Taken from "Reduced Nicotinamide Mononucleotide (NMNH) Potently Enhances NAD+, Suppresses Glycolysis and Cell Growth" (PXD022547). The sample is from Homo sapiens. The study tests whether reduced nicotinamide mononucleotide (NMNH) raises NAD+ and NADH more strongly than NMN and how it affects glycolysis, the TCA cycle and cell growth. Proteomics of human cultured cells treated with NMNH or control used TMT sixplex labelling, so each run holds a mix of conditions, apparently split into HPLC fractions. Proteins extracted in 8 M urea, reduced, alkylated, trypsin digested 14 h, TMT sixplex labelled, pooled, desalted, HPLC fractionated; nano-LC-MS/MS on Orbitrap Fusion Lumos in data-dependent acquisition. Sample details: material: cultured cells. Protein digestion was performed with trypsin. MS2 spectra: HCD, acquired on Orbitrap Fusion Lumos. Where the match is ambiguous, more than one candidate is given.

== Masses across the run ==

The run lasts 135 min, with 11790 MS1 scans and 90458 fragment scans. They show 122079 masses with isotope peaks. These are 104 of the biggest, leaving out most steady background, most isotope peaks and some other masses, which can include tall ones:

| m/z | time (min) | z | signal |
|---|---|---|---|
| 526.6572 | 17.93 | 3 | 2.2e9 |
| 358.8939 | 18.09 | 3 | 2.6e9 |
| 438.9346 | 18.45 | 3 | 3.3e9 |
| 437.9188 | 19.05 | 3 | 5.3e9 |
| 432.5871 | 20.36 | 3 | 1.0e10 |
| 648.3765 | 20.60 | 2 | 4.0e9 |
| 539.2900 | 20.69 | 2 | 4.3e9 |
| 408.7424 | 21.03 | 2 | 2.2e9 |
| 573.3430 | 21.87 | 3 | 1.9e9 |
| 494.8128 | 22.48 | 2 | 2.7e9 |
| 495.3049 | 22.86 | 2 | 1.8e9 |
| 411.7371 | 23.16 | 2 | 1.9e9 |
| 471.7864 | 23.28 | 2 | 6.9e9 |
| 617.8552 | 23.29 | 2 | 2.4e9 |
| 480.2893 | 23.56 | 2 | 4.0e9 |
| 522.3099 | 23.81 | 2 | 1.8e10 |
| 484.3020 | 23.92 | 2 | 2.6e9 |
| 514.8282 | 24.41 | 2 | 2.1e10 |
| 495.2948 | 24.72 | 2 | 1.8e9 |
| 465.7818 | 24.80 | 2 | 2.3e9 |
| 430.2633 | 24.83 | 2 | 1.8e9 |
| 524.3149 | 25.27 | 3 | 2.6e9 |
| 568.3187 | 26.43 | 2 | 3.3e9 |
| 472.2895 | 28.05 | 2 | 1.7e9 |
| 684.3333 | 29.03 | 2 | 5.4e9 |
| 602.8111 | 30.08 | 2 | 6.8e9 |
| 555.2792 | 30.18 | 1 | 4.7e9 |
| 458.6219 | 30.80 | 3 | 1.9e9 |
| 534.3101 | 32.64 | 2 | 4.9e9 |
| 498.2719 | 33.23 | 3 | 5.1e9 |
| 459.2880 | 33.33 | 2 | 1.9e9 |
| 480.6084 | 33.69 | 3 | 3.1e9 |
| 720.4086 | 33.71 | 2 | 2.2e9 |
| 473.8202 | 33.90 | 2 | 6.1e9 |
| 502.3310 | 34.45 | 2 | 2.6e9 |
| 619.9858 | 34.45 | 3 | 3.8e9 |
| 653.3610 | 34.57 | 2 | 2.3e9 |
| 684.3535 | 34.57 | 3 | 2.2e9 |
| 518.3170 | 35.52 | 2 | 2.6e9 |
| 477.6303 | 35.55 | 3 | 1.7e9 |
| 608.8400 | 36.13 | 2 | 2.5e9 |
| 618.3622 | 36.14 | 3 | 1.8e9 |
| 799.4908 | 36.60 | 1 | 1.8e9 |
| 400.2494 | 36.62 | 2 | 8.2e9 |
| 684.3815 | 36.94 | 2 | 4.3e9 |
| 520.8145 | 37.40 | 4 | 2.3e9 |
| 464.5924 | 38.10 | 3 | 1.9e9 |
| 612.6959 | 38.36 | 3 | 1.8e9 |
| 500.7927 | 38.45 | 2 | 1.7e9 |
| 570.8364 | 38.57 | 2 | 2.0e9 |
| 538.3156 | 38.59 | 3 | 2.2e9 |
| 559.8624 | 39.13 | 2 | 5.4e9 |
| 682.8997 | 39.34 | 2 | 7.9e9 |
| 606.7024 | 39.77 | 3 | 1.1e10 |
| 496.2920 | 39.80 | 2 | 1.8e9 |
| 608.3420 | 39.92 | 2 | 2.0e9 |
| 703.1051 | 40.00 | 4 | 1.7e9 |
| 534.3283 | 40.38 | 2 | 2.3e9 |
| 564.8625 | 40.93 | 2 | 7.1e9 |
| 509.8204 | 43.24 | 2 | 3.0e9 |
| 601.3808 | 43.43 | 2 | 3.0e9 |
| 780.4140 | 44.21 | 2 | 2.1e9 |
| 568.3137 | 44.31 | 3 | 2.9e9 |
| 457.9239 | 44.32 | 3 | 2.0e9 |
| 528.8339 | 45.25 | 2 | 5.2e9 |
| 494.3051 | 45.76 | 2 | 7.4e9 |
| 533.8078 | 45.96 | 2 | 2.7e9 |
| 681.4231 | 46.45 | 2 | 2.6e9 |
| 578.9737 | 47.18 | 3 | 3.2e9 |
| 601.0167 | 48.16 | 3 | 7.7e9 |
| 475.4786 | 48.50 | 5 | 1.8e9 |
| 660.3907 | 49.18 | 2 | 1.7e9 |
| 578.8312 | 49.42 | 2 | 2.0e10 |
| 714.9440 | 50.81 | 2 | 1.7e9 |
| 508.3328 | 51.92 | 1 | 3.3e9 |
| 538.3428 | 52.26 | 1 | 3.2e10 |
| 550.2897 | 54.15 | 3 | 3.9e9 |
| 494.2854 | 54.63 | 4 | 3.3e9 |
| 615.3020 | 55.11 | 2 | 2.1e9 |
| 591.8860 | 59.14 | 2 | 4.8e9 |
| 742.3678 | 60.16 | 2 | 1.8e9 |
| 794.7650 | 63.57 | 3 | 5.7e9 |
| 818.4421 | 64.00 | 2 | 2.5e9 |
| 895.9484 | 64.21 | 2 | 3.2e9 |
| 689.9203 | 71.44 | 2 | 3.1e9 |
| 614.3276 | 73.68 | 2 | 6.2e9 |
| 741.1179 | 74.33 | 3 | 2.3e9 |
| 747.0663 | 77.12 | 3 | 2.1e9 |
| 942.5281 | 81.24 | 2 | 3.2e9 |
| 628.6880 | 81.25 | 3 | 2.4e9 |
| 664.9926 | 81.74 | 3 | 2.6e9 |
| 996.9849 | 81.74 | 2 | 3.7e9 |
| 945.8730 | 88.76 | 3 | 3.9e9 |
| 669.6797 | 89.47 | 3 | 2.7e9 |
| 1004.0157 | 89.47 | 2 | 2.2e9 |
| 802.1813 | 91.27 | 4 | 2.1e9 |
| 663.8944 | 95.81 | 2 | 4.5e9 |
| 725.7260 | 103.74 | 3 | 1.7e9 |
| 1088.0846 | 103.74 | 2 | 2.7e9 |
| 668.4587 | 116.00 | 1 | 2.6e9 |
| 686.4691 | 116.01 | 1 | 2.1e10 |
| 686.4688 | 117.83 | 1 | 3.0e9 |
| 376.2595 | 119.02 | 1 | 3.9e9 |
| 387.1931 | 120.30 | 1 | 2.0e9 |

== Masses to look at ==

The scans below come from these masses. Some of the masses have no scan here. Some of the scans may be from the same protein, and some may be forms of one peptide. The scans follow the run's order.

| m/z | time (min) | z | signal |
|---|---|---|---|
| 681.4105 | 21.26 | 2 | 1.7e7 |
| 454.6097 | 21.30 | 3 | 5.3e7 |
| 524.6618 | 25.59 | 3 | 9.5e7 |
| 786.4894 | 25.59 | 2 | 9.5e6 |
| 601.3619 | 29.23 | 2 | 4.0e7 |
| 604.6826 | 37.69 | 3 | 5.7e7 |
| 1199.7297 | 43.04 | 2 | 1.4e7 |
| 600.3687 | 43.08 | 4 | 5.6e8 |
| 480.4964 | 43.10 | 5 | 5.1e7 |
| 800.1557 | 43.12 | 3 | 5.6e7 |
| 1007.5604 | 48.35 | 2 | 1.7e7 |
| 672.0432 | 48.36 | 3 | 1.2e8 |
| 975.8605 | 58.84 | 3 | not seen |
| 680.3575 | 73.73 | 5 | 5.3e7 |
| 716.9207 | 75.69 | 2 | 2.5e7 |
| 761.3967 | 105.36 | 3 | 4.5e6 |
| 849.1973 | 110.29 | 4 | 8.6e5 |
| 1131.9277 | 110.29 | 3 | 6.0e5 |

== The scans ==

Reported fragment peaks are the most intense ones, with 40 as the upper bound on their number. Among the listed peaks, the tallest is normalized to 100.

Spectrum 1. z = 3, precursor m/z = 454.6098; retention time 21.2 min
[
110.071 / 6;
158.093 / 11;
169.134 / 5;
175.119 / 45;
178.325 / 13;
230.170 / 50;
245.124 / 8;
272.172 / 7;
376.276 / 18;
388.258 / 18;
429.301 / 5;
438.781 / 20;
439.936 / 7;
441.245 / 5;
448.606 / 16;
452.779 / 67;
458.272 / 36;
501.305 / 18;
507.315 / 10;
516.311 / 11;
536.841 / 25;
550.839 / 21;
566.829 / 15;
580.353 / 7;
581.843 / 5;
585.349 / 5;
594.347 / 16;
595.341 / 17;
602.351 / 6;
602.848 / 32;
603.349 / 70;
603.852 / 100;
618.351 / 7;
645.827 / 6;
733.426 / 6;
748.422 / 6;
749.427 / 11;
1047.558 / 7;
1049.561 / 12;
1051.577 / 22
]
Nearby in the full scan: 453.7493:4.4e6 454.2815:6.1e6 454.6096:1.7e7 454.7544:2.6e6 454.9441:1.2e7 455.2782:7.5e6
Rank 1: [TMT6plex]-TSK[TMT6plex]EPVSR, confident, 99%
Protein: AP-2 complex subunit alpha-1 (AP2A1, O95782)
Annotated peaks: 175.119 (y1) | 458.272 (y4) | 516.311 (y7²⁺) | 388.258 (b3²⁺) | 452.779 (b4²⁺) | 501.305 (b5²⁺) | 550.839 (b6²⁺) | 158.093 (y1-NH3) | 245.124 (y2-NH3) | 441.245 (y4-NH3) | 585.349 (b7-H2O²⁺) | 448.606 (p-H2O³⁺) | 230.170 (cleaved tag)

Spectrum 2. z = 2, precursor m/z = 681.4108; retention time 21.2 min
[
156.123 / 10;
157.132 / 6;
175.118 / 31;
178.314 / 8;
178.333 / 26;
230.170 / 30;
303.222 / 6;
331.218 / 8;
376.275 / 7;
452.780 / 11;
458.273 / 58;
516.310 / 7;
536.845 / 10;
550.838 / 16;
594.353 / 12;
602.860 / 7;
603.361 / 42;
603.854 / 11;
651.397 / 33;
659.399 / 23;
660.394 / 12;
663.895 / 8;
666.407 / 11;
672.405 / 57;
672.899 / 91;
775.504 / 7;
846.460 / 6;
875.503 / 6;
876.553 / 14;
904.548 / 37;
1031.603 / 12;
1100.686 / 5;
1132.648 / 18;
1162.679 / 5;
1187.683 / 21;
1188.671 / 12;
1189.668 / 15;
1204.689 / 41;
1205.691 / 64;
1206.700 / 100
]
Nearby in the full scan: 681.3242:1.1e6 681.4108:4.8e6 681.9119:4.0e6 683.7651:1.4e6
The same neutral mass as scan 1, at another charge and at about the same time. Shared peaks include that scan's b4²⁺, b6²⁺, y1, y4 and y7²⁺.
Rank 1: [TMT6plex]-TSK[TMT6plex]EPVSR, probable, 90%
Protein: AP-2 complex subunit alpha-1 (AP2A1, O95782)
Annotated peaks: 175.118 (y1) | 458.273 (y4) | 1031.603 (y7) | 516.310 (y7²⁺) | 331.218 (b1) | 775.504 (b3) | 904.548 (b4) | 452.780 (b4²⁺) | 1100.686 (b6) | 550.838 (b6²⁺) | 1187.683 (b7) | 594.353 (b7²⁺) | 303.222 (a1) | 876.553 (a4) | 672.405 (p-H2O²⁺) | 672.899 (p-NH3²⁺) | 230.170 (cleaved tag)

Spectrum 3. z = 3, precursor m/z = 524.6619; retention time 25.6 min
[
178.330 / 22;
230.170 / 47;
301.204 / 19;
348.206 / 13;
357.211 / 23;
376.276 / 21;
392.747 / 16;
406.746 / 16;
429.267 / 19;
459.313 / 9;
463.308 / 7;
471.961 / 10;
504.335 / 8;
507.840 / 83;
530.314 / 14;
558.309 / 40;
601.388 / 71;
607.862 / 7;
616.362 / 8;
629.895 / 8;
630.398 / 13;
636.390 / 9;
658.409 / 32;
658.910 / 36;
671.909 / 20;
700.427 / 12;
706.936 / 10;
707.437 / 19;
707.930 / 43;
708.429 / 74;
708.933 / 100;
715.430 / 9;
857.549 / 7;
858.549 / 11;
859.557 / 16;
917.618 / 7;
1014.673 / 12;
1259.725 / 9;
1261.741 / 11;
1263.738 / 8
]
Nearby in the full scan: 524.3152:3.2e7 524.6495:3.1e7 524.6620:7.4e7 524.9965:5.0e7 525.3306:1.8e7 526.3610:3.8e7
Rank 1: [TMT6plex]-AQEPPK[TMT6plex]SK[TMT6plex], confident, 99%
Protein: AP-2 complex subunit alpha-1 (AP2A1, O95782) (or a close relative)
Annotated peaks: 376.276 (y1) | 463.308 (y2) | 917.618 (y4) | 459.313 (y4²⁺) | 1014.673 (y5) | 507.840 (y5²⁺) | 636.390 (y7²⁺) | 429.267 (b2) | 558.309 (b3) | 530.314 (a3) | 230.170 (cleaved tag)

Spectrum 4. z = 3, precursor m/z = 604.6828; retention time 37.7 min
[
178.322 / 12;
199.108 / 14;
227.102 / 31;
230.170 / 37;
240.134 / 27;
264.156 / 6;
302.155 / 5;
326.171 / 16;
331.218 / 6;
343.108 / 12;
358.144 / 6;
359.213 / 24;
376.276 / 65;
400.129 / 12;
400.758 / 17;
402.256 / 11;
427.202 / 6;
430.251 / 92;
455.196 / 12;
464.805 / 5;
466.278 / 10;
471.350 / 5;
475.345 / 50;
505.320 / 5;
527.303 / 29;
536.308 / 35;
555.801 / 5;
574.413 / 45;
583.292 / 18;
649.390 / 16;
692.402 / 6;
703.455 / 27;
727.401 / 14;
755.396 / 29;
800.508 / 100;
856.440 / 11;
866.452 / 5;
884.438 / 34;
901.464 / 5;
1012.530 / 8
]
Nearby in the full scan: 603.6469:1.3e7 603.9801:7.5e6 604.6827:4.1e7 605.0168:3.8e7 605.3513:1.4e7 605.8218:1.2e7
Rank 1: EAPPMEK[TMT6plex]PEVVK[TMT6plex], probable, 85%
Protein: Small ribosomal subunit protein uS19 (RPS15, P62841)
Annotated peaks: 376.276 (y1) | 475.345 (y2) | 574.413 (y3) | 703.455 (y4) | 800.508 (y5) | 400.758 (y5²⁺) | 1012.530 (b7) | 326.171 (int. PEV) | 358.144 (int. PME) | 455.196 (int. PPME) | 230.170 (cleaved tag)

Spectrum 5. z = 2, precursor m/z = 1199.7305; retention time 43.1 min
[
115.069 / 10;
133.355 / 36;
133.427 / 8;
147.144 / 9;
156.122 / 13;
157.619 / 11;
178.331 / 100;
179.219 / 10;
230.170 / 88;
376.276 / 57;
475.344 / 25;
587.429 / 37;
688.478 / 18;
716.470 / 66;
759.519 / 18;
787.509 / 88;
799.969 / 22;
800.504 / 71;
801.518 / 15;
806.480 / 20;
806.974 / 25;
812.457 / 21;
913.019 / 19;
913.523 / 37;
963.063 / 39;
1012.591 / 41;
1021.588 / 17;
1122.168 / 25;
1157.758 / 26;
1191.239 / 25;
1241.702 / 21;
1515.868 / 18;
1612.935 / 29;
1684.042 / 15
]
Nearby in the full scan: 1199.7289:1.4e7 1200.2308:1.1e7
Relative to scan 4, the neutral mass is about 586.42 Da heavier. Shared peaks include scan 4's y1, y2 and y5.
Rank 1: [TMT6plex]-K[TMT6plex]EAPPMEK[TMT6plex]PEVVK[TMT6plex], confident, 99%
Protein: Small ribosomal subunit protein uS19 (RPS15, P62841)
Annotated peaks: 376.276 (y1) | 475.344 (y2) | 800.504 (y5) | 1157.758 (y6) | 806.480 (y10²⁺) | 587.429 (b1) | 716.470 (b2) | 787.509 (b3) | 1241.702 (b7) | 799.969 (b8²⁺) | 913.019 (b10²⁺) | 688.478 (a2) | 759.519 (a3) | 1191.239 (p-NH3²⁺) | 812.457 (int. PPMEK[TMT6plex]) | 230.170 (cleaved tag) | 913.523 (b10²⁺ 13C)

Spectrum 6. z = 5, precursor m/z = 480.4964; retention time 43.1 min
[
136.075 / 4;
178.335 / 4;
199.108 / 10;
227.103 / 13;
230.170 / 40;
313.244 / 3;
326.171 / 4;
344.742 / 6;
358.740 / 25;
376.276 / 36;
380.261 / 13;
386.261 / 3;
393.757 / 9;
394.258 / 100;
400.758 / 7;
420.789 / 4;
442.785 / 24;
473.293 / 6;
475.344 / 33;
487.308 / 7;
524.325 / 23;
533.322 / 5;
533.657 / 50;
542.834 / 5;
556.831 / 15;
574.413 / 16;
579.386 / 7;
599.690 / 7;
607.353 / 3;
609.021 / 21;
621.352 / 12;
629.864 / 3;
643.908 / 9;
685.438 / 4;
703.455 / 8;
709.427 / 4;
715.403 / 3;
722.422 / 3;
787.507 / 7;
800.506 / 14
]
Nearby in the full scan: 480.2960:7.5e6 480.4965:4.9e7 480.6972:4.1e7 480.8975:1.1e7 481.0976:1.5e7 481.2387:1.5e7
The same neutral mass as scan 5, in a different charge state and at about the same time. The peaks in common include that scan's b3, y1, y2 and y5.
Rank 1: [TMT6plex]-K[TMT6plex]EAPPMEK[TMT6plex]PEVVK[TMT6plex], confident, 99%
Protein: Small ribosomal subunit protein uS19 (RPS15, P62841)
Annotated peaks: 376.276 (y1) | 475.344 (y2) | 574.413 (y3) | 703.455 (y4) | 800.506 (y5) | 400.758 (y5²⁺) | 579.386 (y6²⁺) | 643.908 (y7²⁺) | 709.427 (y8²⁺) | 473.293 (y8³⁺) | 358.740 (b2²⁺) | 787.507 (b3) | 394.258 (b3²⁺) | 442.785 (b4²⁺) | 556.831 (b6²⁺) | 621.352 (b7²⁺) | 533.657 (b8³⁺) | 609.021 (b10³⁺) | 199.108 (int. PE-CO) | 227.103 (int. PE) | 326.171 (int. PEV) | 487.308 (int. EK[TMT6plex]) | 715.403 (int. PMEK[TMT6plex]) | 230.170 (cleaved tag)

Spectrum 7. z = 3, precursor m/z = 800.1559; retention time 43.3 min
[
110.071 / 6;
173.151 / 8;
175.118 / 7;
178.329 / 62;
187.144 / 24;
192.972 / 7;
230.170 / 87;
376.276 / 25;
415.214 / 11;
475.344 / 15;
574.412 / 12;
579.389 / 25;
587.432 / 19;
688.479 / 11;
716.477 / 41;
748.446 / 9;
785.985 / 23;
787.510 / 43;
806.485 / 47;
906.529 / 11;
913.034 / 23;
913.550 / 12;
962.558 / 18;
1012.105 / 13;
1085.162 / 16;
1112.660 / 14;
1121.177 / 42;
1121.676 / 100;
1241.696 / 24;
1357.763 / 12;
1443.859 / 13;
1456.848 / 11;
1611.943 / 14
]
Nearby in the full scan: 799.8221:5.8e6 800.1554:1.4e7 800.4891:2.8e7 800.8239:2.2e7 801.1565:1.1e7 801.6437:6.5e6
Same neutral mass as scan 6, at another charge and at about the same time. The peaks in common include that scan's b3, y1, y2, y3 and y6²⁺.
Rank 1: [TMT6plex]-K[TMT6plex]EAPPMEK[TMT6plex]PEVVK[TMT6plex], confident, 99%
Protein: Small ribosomal subunit protein uS19 (RPS15, P62841)
Annotated peaks: 376.276 (y1) | 475.344 (y2) | 574.412 (y3) | 579.389 (y6²⁺) | 1611.943 (y10) | 806.485 (y10²⁺) | 906.529 (y12²⁺) | 587.432 (b1) | 716.477 (b2) | 787.510 (b3) | 1112.660 (b6) | 1241.696 (b7) | 913.034 (b10²⁺) | 962.558 (b11²⁺) | 1012.105 (b12²⁺) | 688.479 (a2) | 230.170 (cleaved tag)

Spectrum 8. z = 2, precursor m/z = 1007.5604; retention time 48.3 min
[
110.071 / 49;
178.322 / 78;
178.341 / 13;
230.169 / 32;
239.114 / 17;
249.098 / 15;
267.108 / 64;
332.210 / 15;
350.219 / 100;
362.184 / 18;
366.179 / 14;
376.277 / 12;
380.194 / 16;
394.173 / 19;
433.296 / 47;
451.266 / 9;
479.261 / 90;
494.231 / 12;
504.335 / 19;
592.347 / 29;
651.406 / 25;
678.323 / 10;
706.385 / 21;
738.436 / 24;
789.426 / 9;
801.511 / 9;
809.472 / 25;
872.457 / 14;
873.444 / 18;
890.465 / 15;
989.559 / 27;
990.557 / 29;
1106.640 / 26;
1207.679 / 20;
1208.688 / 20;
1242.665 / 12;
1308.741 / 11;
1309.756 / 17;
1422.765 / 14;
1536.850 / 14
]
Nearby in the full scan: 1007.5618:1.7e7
Rank 1: IVHELNTTVPTASFAGK[TMT6plex], confident, 99%
Protein: Protein MIX23 (MIX23, Q4VC31)
Annotated peaks: 376.277 (y1) | 433.296 (y2) | 504.335 (y3) | 651.406 (y4) | 738.436 (y5) | 809.472 (y6) | 1106.640 (y9) | 1207.679 (y10) | 1308.741 (y11) | 1422.765 (y12) | 350.219 (b3) | 479.261 (b4) | 592.347 (b5) | 706.385 (b6) | 990.557 (y8-NH3) | 332.210 (b3-H2O) | 789.426 (b7-H2O) | 890.465 (b8-H2O) | 451.266 (a4) | 239.114 (int. HE-CO) | 249.098 (int. HE-H2O) | 267.108 (int. HE) | 362.184 (int. HEL-H2O) | 366.179 (int. VHE) | 380.194 (int. HEL) | 110.071 (imm(H)) | 230.169 (cleaved tag) | 1208.688 (y10 13C)

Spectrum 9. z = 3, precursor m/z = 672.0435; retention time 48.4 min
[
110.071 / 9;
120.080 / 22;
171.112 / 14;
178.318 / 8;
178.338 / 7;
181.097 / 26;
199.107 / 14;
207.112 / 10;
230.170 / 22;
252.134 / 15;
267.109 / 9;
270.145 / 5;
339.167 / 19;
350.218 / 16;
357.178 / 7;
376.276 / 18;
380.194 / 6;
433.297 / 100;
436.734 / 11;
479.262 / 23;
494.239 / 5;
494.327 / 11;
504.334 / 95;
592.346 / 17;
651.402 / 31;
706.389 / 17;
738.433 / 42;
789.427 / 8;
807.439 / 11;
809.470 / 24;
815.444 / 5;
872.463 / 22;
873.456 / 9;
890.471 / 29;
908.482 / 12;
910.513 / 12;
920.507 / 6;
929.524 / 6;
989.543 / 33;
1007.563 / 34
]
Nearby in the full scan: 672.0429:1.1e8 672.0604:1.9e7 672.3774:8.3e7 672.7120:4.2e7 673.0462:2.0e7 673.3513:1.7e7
The same neutral mass as scan 8, in a different charge state and at about the same time. Recurring here: scan 8's b5, b6, y1, y2, y3, y4, y5 and y6.
Rank 1: IVHELNTTVPTASFAGK[TMT6plex], confident, 99%
Protein: Protein MIX23 (MIX23, Q4VC31)
Annotated peaks: 376.276 (y1) | 433.297 (y2) | 504.334 (y3) | 651.402 (y4) | 738.433 (y5) | 809.470 (y6) | 910.513 (y7) | 350.218 (b3) | 479.262 (b4) | 592.346 (b5) | 706.389 (b6) | 807.439 (b7) | 908.482 (b8) | 789.427 (b7-H2O) | 890.471 (b8-H2O) | 989.543 (b9-H2O) | 1007.563 (p²⁺) | 171.112 (int. PT-CO) | 181.097 (int. PT-H2O) | 199.107 (int. PT) | 252.134 (int. PTA-H2O) | 267.109 (int. HE) | 270.145 (int. PTA) | 339.167 (int. ELN-H2O) | 357.178 (int. ELN) | 380.194 (int. HEL) | 494.239 (int. HELN) | 110.071 (imm(H)) | 120.080 (imm(F)) | 230.170 (cleaved tag)

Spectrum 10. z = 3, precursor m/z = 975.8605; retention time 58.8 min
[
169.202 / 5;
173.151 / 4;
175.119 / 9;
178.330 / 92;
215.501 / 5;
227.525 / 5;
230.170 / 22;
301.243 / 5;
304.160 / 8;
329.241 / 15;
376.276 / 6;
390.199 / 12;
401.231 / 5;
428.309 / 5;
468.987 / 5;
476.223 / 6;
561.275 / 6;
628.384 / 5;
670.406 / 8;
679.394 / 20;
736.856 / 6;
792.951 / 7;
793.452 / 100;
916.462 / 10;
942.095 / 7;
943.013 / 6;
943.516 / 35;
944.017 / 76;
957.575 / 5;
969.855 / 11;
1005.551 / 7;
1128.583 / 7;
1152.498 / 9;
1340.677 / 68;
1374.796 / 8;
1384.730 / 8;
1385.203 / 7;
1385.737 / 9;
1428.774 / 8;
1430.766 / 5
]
Rank 1: [TMT6plex]-VVNQGTGK[TMT6plex]DLDPNNVIIEQEER, probable, 90%
Protein: Zinc finger CCHC domain-containing protein 17 (ZCCHC17, Q9NP64)
Annotated peaks: 175.119 (y1) | 304.160 (y2) | 1340.677 (y11) | 1128.583 (y18²⁺) | 329.241 (b1) | 428.309 (b2) | 670.406 (b4) | 679.394 (b9²⁺) | 793.452 (b11²⁺) | 1005.551 (b15²⁺) | 301.243 (a1) | 969.855 (p-H2O³⁺) | 230.170 (cleaved tag)

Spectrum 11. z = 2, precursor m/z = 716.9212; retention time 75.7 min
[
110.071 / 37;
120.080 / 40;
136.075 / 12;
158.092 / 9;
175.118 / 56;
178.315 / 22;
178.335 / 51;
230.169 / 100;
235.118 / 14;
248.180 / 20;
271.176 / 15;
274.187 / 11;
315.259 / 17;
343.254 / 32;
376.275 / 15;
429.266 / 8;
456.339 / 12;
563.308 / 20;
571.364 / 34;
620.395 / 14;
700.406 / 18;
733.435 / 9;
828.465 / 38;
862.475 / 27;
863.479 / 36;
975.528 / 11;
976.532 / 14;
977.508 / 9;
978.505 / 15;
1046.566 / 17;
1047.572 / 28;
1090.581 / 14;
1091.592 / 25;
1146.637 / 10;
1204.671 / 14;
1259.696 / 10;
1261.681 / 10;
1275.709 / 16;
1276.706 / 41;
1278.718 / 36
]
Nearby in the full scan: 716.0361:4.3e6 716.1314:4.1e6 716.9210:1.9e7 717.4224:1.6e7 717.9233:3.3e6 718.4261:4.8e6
Rank 1: [TMT6plex]-LLDEQFAVLR, confident, 99%
Protein: Huntingtin-interacting protein 1-related protein (HIP1R, O75146)
Annotated peaks: 175.118 (y1) | 733.435 (y6) | 862.475 (y7) | 977.508 (y8) | 1090.581 (y9) | 343.254 (b1) | 456.339 (b2) | 571.364 (b3) | 700.406 (b4) | 828.465 (b5) | 975.528 (b6) | 1046.566 (b7) | 158.092 (y1-NH3) | 271.176 (y2-NH3) | 315.259 (a1) | 120.080 (imm(F)) | 230.169 (cleaved tag)

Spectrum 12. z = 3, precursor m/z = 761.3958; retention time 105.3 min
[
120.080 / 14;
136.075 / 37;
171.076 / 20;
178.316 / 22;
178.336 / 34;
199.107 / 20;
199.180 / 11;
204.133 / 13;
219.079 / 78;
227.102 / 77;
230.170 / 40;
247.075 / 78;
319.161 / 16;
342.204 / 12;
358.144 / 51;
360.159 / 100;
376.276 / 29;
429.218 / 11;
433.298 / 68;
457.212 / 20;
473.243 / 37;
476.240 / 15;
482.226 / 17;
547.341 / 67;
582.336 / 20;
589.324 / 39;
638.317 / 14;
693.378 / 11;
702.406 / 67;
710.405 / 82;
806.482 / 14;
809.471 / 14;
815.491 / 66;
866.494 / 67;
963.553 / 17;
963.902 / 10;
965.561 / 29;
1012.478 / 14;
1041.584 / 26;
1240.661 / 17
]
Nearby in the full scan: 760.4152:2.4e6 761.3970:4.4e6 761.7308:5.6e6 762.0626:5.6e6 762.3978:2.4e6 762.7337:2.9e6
Rank 1: DMIILPEMVGSMVGVYNGK[TMT6plex], confident, 99%
Protein: Small ribosomal subunit protein uS19 (RPS15, P62841)
Annotated peaks: 376.276 (y1) | 433.298 (y2) | 547.341 (y3) | 710.405 (y4) | 809.471 (y5) | 866.494 (y6) | 965.561 (y7) | 1240.661 (y10) | 247.075 (b2) | 360.159 (b3) | 473.243 (b4) | 693.378 (y4-NH3) | 219.079 (a2) | 199.107 (int. PE-CO) | 227.102 (int. PE) | 358.144 (int. PEM) | 457.212 (int. PEMV) | 136.075 (imm(Y)) | 230.170 (cleaved tag)

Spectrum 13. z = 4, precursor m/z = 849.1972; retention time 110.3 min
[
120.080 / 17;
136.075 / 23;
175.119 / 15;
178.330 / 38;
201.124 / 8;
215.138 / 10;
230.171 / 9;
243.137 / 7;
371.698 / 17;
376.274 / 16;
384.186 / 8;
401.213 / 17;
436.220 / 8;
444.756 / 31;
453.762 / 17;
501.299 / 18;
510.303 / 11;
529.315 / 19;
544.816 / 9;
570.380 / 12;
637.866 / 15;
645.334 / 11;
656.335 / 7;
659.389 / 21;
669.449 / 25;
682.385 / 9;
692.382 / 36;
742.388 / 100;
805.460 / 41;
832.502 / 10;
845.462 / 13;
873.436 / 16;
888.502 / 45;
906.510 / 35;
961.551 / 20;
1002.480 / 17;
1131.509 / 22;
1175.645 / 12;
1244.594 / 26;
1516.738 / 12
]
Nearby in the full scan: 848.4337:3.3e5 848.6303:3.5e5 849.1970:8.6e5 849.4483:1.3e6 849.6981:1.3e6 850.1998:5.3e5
Rank 1: [TMT6plex]-AVEYLTLSSVASTDVLATVLEEMPPFPER, probable, 90%
Protein: AP-2 complex subunit alpha-1 (AP2A1, O95782)
Annotated peaks: 175.119 (y1) | 401.213 (y3) | 645.334 (y5) | 742.388 (y6) | 371.698 (y6²⁺) | 873.436 (y7) | 1002.480 (y8) | 1131.509 (y9) | 1244.594 (y10) | 529.315 (b3) | 692.382 (b4) | 805.460 (b5) | 906.510 (b6) | 384.186 (y3-NH3) | 888.502 (b6-H2O) | 1175.645 (b9-H2O) | 201.124 (int. LS) | 215.138 (int. LT) | 120.080 (imm(F)) | 136.075 (imm(Y)) | 230.171 (cleaved tag)

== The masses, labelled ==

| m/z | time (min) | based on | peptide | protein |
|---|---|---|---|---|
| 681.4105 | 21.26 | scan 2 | [TMT6plex]-TSK[TMT6plex]EPVSR | AP2A1 |
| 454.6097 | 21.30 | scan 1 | [TMT6plex]-TSK[TMT6plex]EPVSR | AP2A1 |
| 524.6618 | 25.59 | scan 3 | [TMT6plex]-AQEPPK[TMT6plex]SK[TMT6plex] | AP2A1 (or a close relative) |
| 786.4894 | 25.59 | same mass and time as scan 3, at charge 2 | [TMT6plex]-AQEPPK[TMT6plex]SK[TMT6plex] | AP2A1 (or a close relative) |
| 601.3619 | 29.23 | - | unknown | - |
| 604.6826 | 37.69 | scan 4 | EAPPMEK[TMT6plex]PEVVK[TMT6plex] | RPS15 |
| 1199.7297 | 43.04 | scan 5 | [TMT6plex]-K[TMT6plex]EAPPMEK[TMT6plex]PEVVK[TMT6plex] | RPS15 |
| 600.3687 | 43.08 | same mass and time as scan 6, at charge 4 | [TMT6plex]-K[TMT6plex]EAPPMEK[TMT6plex]PEVVK[TMT6plex] | RPS15 |
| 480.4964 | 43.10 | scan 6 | [TMT6plex]-K[TMT6plex]EAPPMEK[TMT6plex]PEVVK[TMT6plex] | RPS15 |
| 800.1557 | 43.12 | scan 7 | [TMT6plex]-K[TMT6plex]EAPPMEK[TMT6plex]PEVVK[TMT6plex] | RPS15 |
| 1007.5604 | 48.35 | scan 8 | IVHELNTTVPTASFAGK[TMT6plex] | MIX23 |
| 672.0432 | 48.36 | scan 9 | IVHELNTTVPTASFAGK[TMT6plex] | MIX23 |
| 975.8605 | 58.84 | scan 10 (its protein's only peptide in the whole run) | [TMT6plex]-VVNQGTGK[TMT6plex]DLDPNNVIIEQEER | ZCCHC17 (rests on one peptide) |
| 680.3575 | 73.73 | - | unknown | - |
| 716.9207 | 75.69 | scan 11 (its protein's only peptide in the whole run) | [TMT6plex]-LLDEQFAVLR | HIP1R (rests on one peptide) |
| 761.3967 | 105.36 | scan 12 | DMIILPEMVGSMVGVYNGK[TMT6plex] | RPS15 |
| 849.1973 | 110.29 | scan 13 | [TMT6plex]-AVEYLTLSSVASTDVLATVLEEMPPFPER | AP2A1 |
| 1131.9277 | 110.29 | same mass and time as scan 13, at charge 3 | [TMT6plex]-AVEYLTLSSVASTDVLATVLEEMPPFPER | AP2A1 |

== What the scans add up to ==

- Scans 1, 2, 3 and 13: 3 peptides of AP-2 complex subunit alpha-1 (AP2A1, O95782). These scans cover residues 291-298, 580-608 and 960-967 of its 977 residues. 1 of the peptides could also come from a close relative.
- Scans 4, 5, 6, 7 and 12: 3 peptides of Small ribosomal subunit protein uS19 (RPS15, P62841). These scans cover residues 65-77 and 82-100 of its 145 residues.